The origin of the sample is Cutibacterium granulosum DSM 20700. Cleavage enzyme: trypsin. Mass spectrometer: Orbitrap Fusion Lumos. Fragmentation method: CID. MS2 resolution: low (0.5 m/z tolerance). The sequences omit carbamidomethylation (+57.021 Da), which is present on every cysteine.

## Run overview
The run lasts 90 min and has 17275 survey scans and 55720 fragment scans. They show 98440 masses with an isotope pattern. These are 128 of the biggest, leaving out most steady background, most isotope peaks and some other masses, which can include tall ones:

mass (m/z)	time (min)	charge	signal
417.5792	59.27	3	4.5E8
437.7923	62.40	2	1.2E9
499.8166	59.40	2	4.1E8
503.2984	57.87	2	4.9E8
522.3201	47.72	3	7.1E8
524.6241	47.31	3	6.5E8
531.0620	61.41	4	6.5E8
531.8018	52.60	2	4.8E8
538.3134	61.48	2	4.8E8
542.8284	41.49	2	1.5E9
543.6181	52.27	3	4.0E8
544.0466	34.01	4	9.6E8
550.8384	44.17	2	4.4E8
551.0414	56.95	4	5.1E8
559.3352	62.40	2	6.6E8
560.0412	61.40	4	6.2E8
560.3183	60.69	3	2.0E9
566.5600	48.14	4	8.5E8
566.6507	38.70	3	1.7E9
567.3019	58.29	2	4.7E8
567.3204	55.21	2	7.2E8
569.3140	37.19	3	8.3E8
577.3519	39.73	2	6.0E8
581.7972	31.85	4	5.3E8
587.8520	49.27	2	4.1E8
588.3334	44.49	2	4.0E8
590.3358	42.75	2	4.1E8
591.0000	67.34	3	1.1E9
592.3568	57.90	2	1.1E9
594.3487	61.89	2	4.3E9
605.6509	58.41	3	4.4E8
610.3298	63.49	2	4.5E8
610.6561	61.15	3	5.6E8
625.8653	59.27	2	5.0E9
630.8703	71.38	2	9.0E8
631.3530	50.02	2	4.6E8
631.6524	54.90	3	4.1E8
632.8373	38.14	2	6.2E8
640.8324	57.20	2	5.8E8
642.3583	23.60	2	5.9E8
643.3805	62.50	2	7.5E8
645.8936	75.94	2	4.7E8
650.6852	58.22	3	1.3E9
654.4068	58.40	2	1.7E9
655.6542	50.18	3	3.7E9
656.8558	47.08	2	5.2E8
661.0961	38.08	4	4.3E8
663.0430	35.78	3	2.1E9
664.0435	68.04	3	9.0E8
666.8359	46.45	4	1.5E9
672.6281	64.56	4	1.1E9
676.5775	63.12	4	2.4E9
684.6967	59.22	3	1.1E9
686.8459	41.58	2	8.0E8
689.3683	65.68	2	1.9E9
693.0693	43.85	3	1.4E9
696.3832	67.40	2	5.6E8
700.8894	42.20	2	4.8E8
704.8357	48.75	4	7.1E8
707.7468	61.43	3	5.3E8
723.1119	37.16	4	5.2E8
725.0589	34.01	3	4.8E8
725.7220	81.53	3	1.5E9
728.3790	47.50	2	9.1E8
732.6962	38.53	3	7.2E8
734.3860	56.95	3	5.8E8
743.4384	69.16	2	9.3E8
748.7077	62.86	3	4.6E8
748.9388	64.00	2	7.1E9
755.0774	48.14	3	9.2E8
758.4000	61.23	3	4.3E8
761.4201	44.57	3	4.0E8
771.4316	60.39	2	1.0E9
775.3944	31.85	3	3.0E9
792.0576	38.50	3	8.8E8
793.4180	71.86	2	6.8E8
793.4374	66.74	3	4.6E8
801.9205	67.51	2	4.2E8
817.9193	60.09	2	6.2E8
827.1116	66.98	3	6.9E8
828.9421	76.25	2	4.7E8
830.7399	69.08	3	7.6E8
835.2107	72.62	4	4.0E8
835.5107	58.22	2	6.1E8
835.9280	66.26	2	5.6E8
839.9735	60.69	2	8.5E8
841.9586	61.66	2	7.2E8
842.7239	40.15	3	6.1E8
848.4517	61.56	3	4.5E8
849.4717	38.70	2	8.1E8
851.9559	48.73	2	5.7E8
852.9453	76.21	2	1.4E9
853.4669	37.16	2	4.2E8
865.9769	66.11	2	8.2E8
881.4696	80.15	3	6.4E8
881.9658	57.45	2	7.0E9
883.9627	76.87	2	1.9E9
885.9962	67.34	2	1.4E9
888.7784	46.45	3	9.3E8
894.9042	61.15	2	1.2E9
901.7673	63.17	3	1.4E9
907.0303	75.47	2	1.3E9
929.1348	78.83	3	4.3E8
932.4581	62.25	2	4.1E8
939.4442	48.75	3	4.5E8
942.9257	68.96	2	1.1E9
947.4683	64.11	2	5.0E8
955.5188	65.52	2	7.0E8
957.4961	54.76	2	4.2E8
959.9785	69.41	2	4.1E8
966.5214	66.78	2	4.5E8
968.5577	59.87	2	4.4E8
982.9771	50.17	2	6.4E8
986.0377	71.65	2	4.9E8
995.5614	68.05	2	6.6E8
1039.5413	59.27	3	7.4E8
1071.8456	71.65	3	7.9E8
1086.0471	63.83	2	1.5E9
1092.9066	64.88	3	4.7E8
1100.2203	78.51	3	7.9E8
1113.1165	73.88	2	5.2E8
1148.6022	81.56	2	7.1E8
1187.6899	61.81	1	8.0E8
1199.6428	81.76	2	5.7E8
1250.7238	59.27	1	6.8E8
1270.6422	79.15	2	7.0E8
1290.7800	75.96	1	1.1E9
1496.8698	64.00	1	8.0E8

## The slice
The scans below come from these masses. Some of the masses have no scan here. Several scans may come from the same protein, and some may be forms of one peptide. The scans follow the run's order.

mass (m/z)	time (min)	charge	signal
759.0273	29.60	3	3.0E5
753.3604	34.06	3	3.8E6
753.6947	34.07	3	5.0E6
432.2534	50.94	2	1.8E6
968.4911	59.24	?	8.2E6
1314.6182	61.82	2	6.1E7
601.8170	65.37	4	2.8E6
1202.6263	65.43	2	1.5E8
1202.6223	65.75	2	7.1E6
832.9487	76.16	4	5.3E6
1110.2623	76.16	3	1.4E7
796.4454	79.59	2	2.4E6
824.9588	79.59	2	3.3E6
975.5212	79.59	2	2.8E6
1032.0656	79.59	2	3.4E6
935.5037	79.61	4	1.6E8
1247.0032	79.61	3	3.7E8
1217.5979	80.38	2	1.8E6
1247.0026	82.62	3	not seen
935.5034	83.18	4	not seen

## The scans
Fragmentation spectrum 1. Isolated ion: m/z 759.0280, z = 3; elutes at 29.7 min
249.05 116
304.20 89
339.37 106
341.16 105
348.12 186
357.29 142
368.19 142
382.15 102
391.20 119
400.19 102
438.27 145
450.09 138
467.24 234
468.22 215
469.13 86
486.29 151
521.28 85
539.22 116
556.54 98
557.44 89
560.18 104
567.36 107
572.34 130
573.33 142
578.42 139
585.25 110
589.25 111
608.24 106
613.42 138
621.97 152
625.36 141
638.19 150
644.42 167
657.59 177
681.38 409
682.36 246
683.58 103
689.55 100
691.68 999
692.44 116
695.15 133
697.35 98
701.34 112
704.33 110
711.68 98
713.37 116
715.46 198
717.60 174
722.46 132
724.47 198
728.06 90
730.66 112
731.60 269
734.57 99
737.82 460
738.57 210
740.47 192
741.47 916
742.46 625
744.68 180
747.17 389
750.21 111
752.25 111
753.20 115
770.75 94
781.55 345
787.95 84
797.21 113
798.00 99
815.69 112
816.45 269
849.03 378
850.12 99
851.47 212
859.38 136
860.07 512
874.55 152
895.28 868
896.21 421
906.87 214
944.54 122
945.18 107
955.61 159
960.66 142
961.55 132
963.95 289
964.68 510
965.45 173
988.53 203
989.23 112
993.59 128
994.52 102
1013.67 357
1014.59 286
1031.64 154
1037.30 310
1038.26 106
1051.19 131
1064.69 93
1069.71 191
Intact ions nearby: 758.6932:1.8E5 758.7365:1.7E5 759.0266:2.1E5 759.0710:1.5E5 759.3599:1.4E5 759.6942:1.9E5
Peptide: M[Oxidation]TVDDNASFRQPDHAALVDR as its M+1 isotope (confident)
Fragment ions: 573.33: y5; 644.42: y6; 781.55: y7; 993.59: y9; 849.03: y15^2; 963.95: y17^2; 1013.67: y18^2; 249.05: b2; 348.12: b3; 747.17: b13^2; 851.47: b15^2; 994.52: y9 iso1

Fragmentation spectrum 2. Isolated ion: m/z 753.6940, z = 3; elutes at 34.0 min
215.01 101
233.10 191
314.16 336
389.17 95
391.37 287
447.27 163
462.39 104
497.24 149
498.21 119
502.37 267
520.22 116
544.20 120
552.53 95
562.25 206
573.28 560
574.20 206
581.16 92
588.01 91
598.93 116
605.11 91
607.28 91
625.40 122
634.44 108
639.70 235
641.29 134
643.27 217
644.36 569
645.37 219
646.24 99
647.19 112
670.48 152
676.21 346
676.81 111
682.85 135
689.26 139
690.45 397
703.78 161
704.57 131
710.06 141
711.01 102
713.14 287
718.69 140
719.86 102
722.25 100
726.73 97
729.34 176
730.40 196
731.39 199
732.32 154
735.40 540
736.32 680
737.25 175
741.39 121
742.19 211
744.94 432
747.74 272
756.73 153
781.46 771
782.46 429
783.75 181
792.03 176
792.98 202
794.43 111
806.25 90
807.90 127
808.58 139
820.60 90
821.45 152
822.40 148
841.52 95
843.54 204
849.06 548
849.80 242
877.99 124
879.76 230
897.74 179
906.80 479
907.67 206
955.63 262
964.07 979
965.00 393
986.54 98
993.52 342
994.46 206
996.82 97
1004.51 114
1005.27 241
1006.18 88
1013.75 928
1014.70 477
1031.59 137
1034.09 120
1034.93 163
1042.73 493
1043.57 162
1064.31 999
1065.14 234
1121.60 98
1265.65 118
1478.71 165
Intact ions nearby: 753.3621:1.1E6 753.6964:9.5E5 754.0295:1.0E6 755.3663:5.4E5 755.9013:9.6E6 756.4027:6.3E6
Peptide: MTVDDNASFRQPDHAALVDR as its M+1 isotope (confident)
Fragment ions: 389.17: y3; 502.37: y4; 573.28: y5; 644.36: y6; 781.46: y7; 391.37: y7^2; 993.52: y9; 1121.60: y10; 639.70: y11^2; 713.14: y12^2; 756.73: y13^2; 792.03: y14^2; 849.06: y15^2; 906.80: y16^2; 964.07: y17^2; 643.27: y17^3; 1013.75: y18^2; 1064.31: y19^2; 233.10: b2; 447.27: b4; 562.25: b5; 1265.65: b11; 807.90: b14^2; 843.54: b15^2; 1042.73: b19^2; 314.16: b3-H2O; 544.20: b5-H2O; 729.34: b7-H2O; 676.21: b6 or y18^3; 574.20: y5 iso1; 645.37: y6 iso1; 782.46: y7 iso1; 994.46: y9 iso1

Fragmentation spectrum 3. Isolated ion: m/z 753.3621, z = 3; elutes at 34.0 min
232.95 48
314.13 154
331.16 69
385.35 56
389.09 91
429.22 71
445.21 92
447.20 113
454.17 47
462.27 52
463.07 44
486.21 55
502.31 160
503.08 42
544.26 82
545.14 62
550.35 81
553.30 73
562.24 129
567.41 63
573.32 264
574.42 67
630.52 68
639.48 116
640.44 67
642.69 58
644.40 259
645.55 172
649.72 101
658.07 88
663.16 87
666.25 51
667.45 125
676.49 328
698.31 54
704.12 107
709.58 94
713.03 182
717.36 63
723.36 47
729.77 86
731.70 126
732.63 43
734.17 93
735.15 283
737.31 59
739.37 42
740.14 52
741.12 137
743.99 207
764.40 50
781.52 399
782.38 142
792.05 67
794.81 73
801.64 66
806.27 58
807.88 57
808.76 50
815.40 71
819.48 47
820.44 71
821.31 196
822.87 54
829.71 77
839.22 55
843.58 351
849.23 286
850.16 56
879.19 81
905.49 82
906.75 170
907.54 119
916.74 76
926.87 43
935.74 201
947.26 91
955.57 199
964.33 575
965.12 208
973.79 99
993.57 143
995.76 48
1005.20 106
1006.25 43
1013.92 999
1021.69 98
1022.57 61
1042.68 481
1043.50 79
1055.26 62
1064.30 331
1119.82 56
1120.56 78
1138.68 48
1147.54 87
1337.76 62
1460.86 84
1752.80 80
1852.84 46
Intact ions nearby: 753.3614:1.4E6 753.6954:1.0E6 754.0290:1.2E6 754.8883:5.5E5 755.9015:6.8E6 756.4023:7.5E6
Peptide: MTVDDNASFRQPDHAALVDR (confident)
Fragment ions: 389.09: y3; 502.31: y4; 573.32: y5; 644.40: y6; 781.52: y7; 993.57: y9; 639.48: y11^2; 713.03: y12^2; 792.05: y14^2; 849.23: y15^2; 906.75: y16^2; 964.33: y17^2; 1013.92: y18^2; 1064.30: y19^2; 447.20: b4; 562.24: b5; 739.37: b13^2; 807.88: b14^2; 843.58: b15^2; 879.19: b16^2; 935.74: b17^2; 1042.68: b19^2; 764.40: y7-NH3; 630.52: y11-H2O^2; 314.13: b3-H2O; 429.22: b4-H2O; 544.26: b5-H2O; 1852.84: b17-NH3; 676.49: y18^3 or b6; 574.42: y5 iso1; 782.38: y7 iso1

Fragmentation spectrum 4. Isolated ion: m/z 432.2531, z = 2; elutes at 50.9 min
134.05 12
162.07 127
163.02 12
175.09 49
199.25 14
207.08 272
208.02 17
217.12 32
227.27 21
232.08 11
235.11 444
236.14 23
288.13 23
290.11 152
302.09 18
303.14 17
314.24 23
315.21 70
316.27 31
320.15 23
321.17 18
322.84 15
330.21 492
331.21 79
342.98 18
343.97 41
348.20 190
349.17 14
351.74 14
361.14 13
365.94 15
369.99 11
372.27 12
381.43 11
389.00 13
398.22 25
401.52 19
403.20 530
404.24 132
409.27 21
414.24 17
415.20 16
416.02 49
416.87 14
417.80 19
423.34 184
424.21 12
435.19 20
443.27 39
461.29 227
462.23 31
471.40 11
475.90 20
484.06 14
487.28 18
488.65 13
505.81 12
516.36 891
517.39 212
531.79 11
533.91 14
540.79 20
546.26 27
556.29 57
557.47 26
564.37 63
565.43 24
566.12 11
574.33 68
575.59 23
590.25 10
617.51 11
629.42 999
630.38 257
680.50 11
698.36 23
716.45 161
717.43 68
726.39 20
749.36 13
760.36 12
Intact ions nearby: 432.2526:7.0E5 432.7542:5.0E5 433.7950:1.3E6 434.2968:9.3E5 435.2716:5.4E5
Peptide: FSILLDR (confident)
Fragment ions: 175.09: y1; 290.11: y2; 403.20: y3; 516.36: y4; 629.42: y5; 315.21: y5^2; 716.45: y6; 235.11: b2; 348.20: b3; 461.29: b4; 574.33: b5; 698.36: y6-H2O; 217.12: b2-H2O; 330.21: b3-H2O; 443.27: b4-H2O; 556.29: b5-H2O; 207.08: a2; 320.15: a3; 423.34: precursor-H2O^2; 404.24: y3 iso1; 462.23: b4 iso1; 517.39: y4 iso1; 557.47: b5-H2O iso1; 630.38: y5 iso1; 717.43: y6 iso1

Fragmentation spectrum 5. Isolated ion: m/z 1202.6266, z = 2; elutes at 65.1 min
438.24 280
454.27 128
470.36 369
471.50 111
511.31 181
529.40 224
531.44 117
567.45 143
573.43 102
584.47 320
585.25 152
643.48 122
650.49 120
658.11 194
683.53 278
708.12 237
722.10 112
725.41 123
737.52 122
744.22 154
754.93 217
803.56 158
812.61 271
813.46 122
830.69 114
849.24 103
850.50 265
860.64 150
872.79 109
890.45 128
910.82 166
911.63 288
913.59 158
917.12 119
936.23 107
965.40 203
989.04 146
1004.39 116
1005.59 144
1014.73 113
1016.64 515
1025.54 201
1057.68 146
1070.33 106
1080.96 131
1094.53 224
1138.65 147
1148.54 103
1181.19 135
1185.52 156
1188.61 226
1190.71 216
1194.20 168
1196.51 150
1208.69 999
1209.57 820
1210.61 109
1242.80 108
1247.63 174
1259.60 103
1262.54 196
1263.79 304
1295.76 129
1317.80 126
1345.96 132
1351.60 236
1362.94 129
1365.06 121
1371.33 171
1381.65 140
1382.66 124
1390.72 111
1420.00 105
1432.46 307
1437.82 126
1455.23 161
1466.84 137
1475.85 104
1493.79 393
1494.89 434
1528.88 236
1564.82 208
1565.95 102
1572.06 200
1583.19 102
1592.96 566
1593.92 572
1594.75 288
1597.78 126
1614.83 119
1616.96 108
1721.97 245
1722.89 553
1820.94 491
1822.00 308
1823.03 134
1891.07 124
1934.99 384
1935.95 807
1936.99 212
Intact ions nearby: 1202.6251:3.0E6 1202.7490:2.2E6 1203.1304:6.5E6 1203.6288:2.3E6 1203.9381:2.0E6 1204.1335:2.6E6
Peptide: LWETYRDEDATLVEVNPLIK (probable)
Fragment ions: 470.36: y4; 584.47: y5; 683.53: y6; 812.61: y7; 911.63: y8; 1208.69: b9; 1493.79: b12; 1592.96: b13; 1721.97: b14; 1820.94: b15; 1934.99: b16; 1016.64: b17^2; 567.45: y5-NH3; 1262.54: b10-NH3; 1475.85: b12-H2O; 1564.82: a13; 471.50: y4 iso1; 813.46: y7 iso1; 1209.57: b9 iso1; 1494.89: b12 iso1; 1593.92: b13 iso1; 1822.00: b15 iso1

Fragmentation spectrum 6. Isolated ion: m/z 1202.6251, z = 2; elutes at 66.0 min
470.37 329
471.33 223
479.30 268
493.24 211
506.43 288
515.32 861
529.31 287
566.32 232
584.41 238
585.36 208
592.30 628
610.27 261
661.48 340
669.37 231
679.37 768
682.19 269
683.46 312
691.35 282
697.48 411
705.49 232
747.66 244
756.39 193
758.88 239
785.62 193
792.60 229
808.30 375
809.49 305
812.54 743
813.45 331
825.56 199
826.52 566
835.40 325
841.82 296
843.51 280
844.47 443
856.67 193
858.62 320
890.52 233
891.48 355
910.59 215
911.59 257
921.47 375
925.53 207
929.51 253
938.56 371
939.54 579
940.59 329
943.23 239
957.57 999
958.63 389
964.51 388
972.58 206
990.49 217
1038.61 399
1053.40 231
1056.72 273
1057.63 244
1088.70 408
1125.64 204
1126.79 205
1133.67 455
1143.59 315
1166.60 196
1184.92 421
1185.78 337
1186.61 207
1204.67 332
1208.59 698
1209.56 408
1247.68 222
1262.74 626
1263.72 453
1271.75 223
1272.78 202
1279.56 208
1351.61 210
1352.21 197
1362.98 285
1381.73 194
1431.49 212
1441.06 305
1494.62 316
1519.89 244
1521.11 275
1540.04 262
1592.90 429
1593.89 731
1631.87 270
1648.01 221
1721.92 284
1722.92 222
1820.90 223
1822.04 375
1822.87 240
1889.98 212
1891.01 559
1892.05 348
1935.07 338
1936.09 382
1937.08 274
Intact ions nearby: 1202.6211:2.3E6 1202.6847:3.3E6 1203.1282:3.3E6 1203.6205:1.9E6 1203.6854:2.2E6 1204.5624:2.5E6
Same precursor as scan 5. The peaks in common include scan 5's b14, b15, b16, y4, y5, y6, y7 and y8.
Peptide: LWETYRDEDATLVEVNPLIK (confident)
Fragment ions: 470.37: y4; 584.41: y5; 683.46: y6; 812.54: y7; 911.59: y8; 1125.64: y10; 1441.06: y13; 856.67: y15^2; 1053.40: y18^2; 964.51: b7; 1208.59: b9; 1279.56: b10; 1592.90: b13; 1721.92: b14; 1820.90: b15; 1935.07: b16; 566.32: y5-H2O; 813.45: y7 iso1; 1209.56: b9 iso1; 1722.92: b14 iso1; 1936.09: b16 iso1

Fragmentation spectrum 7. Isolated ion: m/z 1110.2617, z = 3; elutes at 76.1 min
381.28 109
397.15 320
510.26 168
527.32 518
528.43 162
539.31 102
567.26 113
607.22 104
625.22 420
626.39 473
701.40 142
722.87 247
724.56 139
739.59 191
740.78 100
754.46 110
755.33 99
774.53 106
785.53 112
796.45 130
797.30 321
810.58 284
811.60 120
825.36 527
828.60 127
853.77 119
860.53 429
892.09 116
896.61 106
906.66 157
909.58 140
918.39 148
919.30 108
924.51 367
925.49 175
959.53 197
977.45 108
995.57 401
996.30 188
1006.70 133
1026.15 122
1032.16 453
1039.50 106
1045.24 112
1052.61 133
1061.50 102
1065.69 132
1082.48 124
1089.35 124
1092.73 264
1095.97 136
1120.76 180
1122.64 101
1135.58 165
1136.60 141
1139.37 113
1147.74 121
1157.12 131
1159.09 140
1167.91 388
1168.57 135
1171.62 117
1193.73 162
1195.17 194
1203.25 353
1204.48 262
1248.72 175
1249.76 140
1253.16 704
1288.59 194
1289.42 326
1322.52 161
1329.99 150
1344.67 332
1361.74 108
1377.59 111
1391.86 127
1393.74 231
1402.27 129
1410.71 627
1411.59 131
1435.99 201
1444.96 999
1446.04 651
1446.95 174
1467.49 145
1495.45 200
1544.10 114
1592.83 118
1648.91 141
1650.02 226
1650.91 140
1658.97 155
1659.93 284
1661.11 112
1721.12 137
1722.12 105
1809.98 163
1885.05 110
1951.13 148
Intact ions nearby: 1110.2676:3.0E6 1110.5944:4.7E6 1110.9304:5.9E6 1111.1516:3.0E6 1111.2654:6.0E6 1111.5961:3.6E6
Peptide: PIEGIDEAVAGTILTEAGFPAEEHAAIVPAIVK (confident)
Fragment ions: 527.32: y5; 626.39: y6; 739.59: y7; 810.58: y8; 1147.74: y11; 1444.96: y14; 722.87: y14^2; 1648.91: y16; 860.53: y17^2; 1032.16: y20^2; 1139.37: y22^2; 1167.91: y23^2; 1203.25: y24^2; 1253.16: y25^2; 1288.59: y26^2; 1410.71: y28^2; 1495.45: y30^2; 397.15: b4; 625.22: b6; 754.46: b7; 825.36: b8; 924.51: b9; 995.57: b10; 1052.61: b11; 1885.05: b19; 607.22: b6-H2O; 977.45: b10-H2O; 1135.58: b12-H2O; 1361.74: b14-H2O; 528.43: y5 iso1; 740.78: y7 iso1; 811.60: y8 iso1; 925.49: b9 iso1; 1136.60: b12-H2O iso1; 1446.04: y14 iso1

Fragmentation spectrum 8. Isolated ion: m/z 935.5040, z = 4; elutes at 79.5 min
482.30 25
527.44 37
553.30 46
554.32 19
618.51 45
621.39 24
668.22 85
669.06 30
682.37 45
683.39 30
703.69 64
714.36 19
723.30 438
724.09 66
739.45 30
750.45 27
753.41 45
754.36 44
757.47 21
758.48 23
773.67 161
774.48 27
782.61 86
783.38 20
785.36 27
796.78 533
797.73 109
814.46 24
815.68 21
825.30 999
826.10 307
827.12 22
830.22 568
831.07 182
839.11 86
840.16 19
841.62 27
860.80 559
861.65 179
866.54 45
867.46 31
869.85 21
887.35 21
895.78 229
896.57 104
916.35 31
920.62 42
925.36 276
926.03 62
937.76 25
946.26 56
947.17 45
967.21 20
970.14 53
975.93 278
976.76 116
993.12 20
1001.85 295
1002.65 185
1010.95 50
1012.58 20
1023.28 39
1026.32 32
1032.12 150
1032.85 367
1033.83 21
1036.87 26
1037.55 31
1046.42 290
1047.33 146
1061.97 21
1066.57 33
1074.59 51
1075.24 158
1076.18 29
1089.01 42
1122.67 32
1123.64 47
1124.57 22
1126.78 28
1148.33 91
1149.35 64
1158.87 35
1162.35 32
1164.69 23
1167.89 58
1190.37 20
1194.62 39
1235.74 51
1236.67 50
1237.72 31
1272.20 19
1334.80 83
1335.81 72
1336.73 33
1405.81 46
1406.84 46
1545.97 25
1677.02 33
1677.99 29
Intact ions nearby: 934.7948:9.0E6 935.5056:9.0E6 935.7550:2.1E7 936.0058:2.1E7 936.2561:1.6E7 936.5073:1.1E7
Relative to scan 7, this peptide measures about 410.22 Da heavier. Recurring here: that scan's y5, y7, y14^2, y17^2 and y20^2. Moved by the same mass: that scan's b7 to 1164.69 (b11 here), b8 to 1235.74 (b12 here), b9 to 1334.80 (b13 here), b10 to 1405.81 (b14 here).
Peptide: VPVDPIEGIDEAVAGTILTEAGFPAEEHAAIVPAIVK (confident)
Fragment ions: 527.44: y5; 739.45: y7; 723.30: y14^2; 825.30: y16^2; 860.80: y17^2; 925.36: y18^2; 975.93: y19^2; 1032.12: y20^2; 621.39: b6; 750.45: b7; 920.62: b9; 1164.69: b11; 1235.74: b12; 1334.80: b13; 1405.81: b14; 782.61: b16^2; 1677.02: b17; 839.11: b17^2; 895.78: b18^2; 1046.42: b21^2; 1074.59: b22^2; 1148.33: b23^2; 796.78: y15^2 or y24-H2O^3; 1335.81: b13 iso1; 1406.84: b14 iso1; 1677.99: b17 iso1

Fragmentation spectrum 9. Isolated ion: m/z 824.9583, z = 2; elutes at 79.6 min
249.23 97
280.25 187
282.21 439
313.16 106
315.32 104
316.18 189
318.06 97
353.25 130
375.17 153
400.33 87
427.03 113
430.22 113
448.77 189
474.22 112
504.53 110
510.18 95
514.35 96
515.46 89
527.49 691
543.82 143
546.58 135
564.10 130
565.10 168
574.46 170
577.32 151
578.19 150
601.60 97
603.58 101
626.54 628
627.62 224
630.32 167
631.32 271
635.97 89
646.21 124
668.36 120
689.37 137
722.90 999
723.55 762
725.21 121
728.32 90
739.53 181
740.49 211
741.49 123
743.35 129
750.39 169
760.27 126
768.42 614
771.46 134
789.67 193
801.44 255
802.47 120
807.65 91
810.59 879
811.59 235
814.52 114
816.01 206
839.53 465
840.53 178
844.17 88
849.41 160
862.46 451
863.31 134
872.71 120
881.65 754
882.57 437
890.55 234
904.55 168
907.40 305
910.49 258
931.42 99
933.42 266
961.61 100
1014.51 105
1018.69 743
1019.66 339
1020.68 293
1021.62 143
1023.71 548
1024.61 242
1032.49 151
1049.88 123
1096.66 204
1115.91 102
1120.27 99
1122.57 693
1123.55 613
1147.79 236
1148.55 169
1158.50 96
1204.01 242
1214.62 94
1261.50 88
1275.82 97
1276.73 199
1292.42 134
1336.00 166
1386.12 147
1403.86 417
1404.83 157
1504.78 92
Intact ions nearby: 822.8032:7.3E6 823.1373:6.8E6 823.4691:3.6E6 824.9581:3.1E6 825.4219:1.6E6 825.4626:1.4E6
Compared with scan 7, this peptide measures about 1679.86 Da lighter. Shared peaks include that scan's y5, y6, y7, y8, y11 and y14^2.
Peptide: GFPAEEHAAIVPAIVK (confident)
Fragment ions: 527.49: y5; 626.54: y6; 739.53: y7; 810.59: y8; 881.65: y9; 1018.69: y10; 1147.79: y11; 574.46: y11^2; 1276.73: y12; 722.90: y14^2; 631.32: b6; 768.42: b7; 839.53: b8; 910.49: b9; 1023.71: b10; 1122.57: b11; 1403.86: b14; 750.39: b7-H2O; 474.22: a5; 740.49: a7; 816.01: precursor-H2O^2; 627.62: y6 iso1; 811.59: y8 iso1; 840.53: b8 iso1; 882.57: y9 iso1; 1019.66: y10 iso1; 1024.61: b10 iso1; 1123.55: b11 iso1; 1404.83: b14 iso1

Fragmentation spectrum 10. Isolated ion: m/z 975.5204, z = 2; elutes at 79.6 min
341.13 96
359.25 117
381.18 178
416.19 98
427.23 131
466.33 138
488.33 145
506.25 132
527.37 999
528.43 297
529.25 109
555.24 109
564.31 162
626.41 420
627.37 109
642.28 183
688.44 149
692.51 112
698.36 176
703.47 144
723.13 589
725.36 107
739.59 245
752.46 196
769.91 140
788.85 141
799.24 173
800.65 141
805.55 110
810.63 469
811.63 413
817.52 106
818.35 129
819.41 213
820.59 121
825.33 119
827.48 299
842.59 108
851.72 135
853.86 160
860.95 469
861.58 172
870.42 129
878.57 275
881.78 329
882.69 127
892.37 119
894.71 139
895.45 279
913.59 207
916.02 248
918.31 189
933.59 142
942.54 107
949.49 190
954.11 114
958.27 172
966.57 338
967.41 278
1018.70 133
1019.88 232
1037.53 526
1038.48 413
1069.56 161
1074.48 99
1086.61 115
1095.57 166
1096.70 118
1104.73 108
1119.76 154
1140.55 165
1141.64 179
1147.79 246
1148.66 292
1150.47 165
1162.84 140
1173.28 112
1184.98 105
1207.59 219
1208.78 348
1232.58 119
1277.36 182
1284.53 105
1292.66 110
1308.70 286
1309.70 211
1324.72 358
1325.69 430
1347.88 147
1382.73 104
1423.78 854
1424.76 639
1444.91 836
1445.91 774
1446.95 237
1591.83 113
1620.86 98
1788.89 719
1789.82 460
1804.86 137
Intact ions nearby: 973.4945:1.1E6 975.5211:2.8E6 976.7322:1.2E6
Compared with scan 9, the neutral mass is about 301.12 Da heavier. Recurring here: that scan's y5, y6, y7, y8, y9, y10, y11 and y14^2. Moved by the same mass: scan 9's b7 to 1069.56 (b10 here), b8 to 1140.55 (b11 here), b10 to 1324.72 (b13 here), b11 to 1423.78 (b14 here).
Peptide: TEAGFPAEEHAAIVPAIVK (confident)
Fragment ions: 527.37: y5; 626.41: y6; 739.59: y7; 810.63: y8; 881.78: y9; 1018.70: y10; 1147.79: y11; 1347.88: y13; 1444.91: y14; 723.13: y14^2; 860.95: y17^2; 359.25: b4; 506.25: b5; 1069.56: b10; 1140.55: b11; 1324.72: b13; 1423.78: b14; 1591.83: b16; 341.13: b4-H2O; 488.33: b5-H2O; 966.57: precursor-H2O^2; 528.43: y5 iso1; 627.37: y6 iso1; 882.69: y9 iso1; 1424.76: b14 iso1; 1445.91: y14 iso1

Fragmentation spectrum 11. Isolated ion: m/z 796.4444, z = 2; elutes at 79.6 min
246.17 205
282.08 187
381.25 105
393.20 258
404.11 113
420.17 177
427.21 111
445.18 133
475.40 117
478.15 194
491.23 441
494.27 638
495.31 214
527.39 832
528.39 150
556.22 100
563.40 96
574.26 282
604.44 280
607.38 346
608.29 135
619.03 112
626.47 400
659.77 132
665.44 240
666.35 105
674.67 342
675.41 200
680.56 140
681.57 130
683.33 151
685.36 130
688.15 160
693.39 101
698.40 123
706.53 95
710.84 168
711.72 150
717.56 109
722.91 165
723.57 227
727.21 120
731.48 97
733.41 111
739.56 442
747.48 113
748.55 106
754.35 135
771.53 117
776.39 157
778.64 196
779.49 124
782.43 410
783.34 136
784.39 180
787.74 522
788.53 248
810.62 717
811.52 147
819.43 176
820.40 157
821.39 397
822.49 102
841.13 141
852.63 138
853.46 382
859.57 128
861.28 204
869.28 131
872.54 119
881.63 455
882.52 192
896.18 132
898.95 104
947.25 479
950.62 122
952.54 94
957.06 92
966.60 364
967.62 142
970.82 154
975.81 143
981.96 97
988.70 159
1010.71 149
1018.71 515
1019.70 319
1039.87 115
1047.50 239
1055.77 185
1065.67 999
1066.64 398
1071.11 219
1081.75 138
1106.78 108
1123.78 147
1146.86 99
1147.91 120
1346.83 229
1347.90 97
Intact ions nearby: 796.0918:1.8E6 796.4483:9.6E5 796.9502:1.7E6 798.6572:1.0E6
Against scan 9, the neutral mass is about 57.03 Da lighter. The two peak together, so the shorter may have broken off the longer in the ion source. Shared peaks include that scan's y5, y6, y7, y8, y9 and y10. Moved by the same mass: scan 9's b6 to 574.26 (b5 here), b8 to 782.43 (b7 here), b9 to 853.46 (b8 here), b10 to 966.60 (b9 here), b11 to 1065.67 (b10 here).
Peptide: FPAEEHAAIVPAIVK (confident)
Fragment ions: 246.17: y2; 527.39: y5; 626.47: y6; 739.56: y7; 810.62: y8; 881.63: y9; 1018.71: y10; 674.67: y13^2; 445.18: b4; 574.26: b5; 782.43: b7; 853.46: b8; 966.60: b9; 1065.67: b10; 1346.83: b13; 556.22: b5-H2O; 693.39: b6-H2O; 683.33: a6; 787.74: precursor-H2O^2; 528.39: y5 iso1; 783.34: b7 iso1; 811.52: y8 iso1; 882.52: y9 iso1; 967.62: b9 iso1; 1019.70: y10 iso1; 1066.64: b10 iso1

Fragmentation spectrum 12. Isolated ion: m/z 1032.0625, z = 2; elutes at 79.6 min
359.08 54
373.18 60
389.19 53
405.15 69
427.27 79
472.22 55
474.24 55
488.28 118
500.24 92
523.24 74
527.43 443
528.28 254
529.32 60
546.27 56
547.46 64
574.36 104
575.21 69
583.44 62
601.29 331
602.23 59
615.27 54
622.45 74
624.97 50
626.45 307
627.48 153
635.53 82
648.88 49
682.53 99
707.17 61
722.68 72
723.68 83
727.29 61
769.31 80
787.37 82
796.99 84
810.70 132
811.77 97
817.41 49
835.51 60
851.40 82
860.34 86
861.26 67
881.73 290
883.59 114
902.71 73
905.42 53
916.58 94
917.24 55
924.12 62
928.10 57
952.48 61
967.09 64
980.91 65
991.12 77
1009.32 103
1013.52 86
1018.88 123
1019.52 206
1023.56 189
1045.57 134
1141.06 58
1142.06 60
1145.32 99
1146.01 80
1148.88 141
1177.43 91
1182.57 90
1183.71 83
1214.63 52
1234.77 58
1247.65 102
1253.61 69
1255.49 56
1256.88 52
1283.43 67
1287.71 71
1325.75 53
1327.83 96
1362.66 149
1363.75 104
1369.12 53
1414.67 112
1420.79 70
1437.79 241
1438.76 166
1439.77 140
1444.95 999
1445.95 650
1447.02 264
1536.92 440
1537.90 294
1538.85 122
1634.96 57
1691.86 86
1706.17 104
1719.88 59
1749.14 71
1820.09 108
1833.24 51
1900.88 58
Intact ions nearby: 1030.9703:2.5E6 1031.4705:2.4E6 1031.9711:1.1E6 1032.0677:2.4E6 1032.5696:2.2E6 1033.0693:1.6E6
Compared with scan 10, the neutral mass is about 113.08 Da heavier. The peaks in common include that scan's y5, y6, y8, y9, y10 and y14. Shifted by that mass: scan 10's b4 to 472.22 (b5 here), b10 to 1182.57 (b11 here), b11 to 1253.61 (b12 here), b13 to 1437.79 (b14 here), b14 to 1536.92 (b15 here).
Peptide: LTEAGFPAEEHAAIVPAIVK (confident)
Fragment ions: 527.43: y5; 626.45: y6; 810.70: y8; 881.73: y9; 1018.88: y10; 1444.95: y14; 472.22: b5; 787.37: b8; 916.58: b9; 1045.57: b10; 1182.57: b11; 1253.61: b12; 1437.79: b14; 1536.92: b15; 722.68: y7-NH3; 601.29: b6-H2O; 1420.79: b14-NH3; 602.23: b6-H2O iso1; 627.48: y6 iso1; 1183.71: b11 iso1; 1438.76: b14 iso1; 1445.95: y14 iso1; 1537.90: b15 iso1

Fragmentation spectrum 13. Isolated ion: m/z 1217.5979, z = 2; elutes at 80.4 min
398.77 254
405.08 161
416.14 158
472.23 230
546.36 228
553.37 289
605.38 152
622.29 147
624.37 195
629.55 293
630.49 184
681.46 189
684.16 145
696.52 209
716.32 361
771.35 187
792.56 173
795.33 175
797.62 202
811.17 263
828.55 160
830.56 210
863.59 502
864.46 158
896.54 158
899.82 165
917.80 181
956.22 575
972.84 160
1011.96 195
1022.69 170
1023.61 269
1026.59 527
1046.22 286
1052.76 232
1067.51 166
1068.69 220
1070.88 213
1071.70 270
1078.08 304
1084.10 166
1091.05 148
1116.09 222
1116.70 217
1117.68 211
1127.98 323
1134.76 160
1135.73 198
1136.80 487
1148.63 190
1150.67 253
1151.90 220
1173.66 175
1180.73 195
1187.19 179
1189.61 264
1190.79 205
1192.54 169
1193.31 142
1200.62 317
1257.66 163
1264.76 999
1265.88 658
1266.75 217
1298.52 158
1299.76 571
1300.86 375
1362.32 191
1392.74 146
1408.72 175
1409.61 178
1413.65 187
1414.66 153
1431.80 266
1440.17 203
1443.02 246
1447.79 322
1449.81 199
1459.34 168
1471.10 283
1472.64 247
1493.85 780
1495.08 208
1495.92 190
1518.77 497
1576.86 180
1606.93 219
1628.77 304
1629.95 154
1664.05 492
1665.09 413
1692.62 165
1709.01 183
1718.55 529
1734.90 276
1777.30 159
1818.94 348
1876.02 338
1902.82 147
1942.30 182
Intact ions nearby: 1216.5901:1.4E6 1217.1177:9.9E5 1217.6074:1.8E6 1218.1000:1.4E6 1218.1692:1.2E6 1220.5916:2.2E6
Peptide: VM[Oxidation]IAEGADIAEEYYFSILLDR (probable)
Fragment ions: 629.55: y5; 716.32: y6; 863.59: y7; 1026.59: y8; 1189.61: y9; 1447.79: y11; 1518.77: y12; 1116.70: b11; 1408.72: b13; 1718.55: b15; 864.46: y7 iso1; 1190.79: y9 iso1; 1409.61: b13 iso1

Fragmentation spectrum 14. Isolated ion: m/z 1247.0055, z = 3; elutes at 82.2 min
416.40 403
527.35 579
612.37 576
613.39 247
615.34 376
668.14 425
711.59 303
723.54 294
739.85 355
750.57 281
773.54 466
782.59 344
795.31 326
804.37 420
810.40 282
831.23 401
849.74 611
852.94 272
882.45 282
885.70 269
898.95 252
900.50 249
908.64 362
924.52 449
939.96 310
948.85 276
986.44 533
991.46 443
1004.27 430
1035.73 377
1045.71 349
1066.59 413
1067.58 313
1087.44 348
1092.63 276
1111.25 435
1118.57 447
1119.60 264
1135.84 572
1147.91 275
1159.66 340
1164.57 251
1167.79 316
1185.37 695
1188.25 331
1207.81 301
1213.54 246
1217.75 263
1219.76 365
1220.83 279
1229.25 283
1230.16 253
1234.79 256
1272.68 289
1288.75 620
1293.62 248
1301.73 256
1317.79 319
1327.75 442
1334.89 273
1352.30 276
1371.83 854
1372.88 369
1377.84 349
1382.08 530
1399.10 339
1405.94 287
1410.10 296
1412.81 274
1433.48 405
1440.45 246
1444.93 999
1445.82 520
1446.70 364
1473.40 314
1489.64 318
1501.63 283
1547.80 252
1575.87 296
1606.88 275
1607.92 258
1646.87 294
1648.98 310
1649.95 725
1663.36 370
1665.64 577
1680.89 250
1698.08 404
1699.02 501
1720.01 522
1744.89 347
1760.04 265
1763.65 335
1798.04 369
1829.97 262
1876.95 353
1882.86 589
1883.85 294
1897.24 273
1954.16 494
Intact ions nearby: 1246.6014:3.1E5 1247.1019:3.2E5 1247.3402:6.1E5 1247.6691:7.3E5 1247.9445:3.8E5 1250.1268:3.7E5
Same neutral mass as scan 8, in a different charge state, but 3 min later. Shared peaks include scan 8's b7, b11, b13, b14 and y5.
Peptide: VPVDPIEGIDEAVAGTILTEAGFPAEEHAAIVPAIVK (probable)
Fragment ions: 527.35: y5; 810.40: y8; 1444.93: y14; 1648.98: y16; 1720.01: y17; 1167.79: y23^2; 1410.10: y28^2; 750.57: b7; 1035.73: b10; 1164.57: b11; 1334.89: b13; 1405.94: b14; 1606.88: b32^2; 1217.75: b12-H2O; 1352.30: b27-H2O^2; 1147.91: y11 or b23^2; 1445.82: y14 iso1

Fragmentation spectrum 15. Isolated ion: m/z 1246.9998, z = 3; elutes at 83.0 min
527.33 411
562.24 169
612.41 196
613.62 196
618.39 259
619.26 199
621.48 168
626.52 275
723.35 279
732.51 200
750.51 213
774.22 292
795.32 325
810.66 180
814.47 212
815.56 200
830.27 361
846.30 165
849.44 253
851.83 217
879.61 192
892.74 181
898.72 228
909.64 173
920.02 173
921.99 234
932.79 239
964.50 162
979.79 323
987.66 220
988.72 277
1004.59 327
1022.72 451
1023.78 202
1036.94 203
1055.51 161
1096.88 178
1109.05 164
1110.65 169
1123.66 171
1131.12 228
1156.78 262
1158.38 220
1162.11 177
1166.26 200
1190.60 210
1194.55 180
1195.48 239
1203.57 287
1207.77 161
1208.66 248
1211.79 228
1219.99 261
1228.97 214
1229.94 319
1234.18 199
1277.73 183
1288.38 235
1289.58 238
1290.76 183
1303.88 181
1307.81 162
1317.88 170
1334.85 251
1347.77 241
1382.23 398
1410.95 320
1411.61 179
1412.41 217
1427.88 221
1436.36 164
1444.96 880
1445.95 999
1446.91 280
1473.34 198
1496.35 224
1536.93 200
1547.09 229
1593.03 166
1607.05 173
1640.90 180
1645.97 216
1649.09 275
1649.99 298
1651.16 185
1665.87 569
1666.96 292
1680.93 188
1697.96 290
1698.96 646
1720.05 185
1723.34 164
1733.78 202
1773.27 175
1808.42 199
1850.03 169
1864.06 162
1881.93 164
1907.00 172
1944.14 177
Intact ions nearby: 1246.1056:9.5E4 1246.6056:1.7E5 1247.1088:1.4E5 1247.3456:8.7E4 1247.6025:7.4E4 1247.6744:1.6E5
The same neutral mass as scan 8, in a different charge state, but 4 min later. Recurring here: scan 8's b6, b7, b13 and y5.
Peptide: VPVDPIEGIDEAVAGTILTEAGFPAEEHAAIVPAIVK (probable)
Fragment ions: 527.33: y5; 626.52: y6; 810.66: y8; 1347.77: y13; 1444.96: y14; 1649.09: y16; 1720.05: y17; 1203.57: y24^2; 1110.65: y33^3; 621.48: b6; 750.51: b7; 1334.85: b13; 1607.05: b32^2; 1427.88: y14-NH3; 732.51: b7-H2O; 1649.99: y16 iso1

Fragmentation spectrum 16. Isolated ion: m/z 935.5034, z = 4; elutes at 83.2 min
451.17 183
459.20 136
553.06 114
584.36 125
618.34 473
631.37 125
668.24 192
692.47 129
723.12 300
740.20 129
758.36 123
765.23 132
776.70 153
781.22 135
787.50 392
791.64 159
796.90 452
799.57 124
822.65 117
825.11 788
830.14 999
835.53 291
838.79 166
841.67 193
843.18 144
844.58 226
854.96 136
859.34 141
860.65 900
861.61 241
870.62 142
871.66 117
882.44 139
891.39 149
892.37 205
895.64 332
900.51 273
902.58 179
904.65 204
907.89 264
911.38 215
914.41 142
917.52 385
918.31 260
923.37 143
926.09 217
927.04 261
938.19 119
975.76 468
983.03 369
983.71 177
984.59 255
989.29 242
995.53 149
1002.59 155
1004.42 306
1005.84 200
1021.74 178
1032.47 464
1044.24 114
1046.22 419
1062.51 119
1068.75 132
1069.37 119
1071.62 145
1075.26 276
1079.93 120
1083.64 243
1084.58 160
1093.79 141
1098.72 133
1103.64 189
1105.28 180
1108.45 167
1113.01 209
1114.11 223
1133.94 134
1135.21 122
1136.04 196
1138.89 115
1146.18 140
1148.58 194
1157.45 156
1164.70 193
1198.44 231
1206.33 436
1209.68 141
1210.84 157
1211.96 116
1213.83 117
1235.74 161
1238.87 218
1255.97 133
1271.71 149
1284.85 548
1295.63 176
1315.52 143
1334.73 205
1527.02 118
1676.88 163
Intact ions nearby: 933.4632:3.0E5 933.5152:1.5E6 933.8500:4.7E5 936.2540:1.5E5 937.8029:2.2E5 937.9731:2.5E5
Same precursor as scan 8, but 4 min later. The peaks in common include that scan's b17, b18^2, b21^2, y14^2, y16^2, y17^2, y19^2 and y20^2.
Peptide: VPVDPIEGIDEAVAGTILTEAGFPAEEHAAIVPAIVK (probable)
Fragment ions: 723.12: y14^2; 825.11: y16^2; 860.65: y17^2; 975.76: y19^2; 1032.47: y20^2; 1164.70: b11; 1235.74: b12; 618.34: b12^2; 1334.73: b13; 1676.88: b17; 895.64: b18^2; 1046.22: b21^2; 902.58: b9-H2O or y27^3

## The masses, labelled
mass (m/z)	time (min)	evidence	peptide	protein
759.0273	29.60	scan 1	M[Oxidation]TVDDNASFRQPDHAALVDR as its M+1 isotope	sucC
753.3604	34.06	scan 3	MTVDDNASFRQPDHAALVDR	sucC
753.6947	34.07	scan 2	MTVDDNASFRQPDHAALVDR as its M+1 isotope	sucC
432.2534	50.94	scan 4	FSILLDR	sucC
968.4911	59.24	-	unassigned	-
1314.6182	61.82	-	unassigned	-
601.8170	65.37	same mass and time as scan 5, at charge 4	LWETYRDEDATLVEVNPLIK	sucC
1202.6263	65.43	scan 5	LWETYRDEDATLVEVNPLIK	sucC
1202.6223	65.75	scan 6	LWETYRDEDATLVEVNPLIK	sucC
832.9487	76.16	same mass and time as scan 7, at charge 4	PIEGIDEAVAGTILTEAGFPAEEHAAIVPAIVK	sucC
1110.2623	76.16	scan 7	PIEGIDEAVAGTILTEAGFPAEEHAAIVPAIVK	sucC
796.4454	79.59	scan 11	FPAEEHAAIVPAIVK	sucC
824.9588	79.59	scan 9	GFPAEEHAAIVPAIVK	sucC
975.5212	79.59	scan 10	TEAGFPAEEHAAIVPAIVK	sucC
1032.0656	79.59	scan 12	LTEAGFPAEEHAAIVPAIVK	sucC
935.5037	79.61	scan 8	VPVDPIEGIDEAVAGTILTEAGFPAEEHAAIVPAIVK	sucC
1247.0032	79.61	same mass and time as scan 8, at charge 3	VPVDPIEGIDEAVAGTILTEAGFPAEEHAAIVPAIVK	sucC
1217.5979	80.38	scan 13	VM[Oxidation]IAEGADIAEEYYFSILLDR	sucC
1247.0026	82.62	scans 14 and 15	VPVDPIEGIDEAVAGTILTEAGFPAEEHAAIVPAIVK	sucC
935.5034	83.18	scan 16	VPVDPIEGIDEAVAGTILTEAGFPAEEHAAIVPAIVK	sucC

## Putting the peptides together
- Scans 1, 2, 3, 4, 5, 6, 7, 8, 9, 10, 11, 12, 13, 14, 15 and 16: 10 peptides of Succinate--CoA ligase [ADP-forming] subunit beta (sucC, U1FB21). These scans cover residues 89-109, 140-196 and 209-228 of its 391 residues.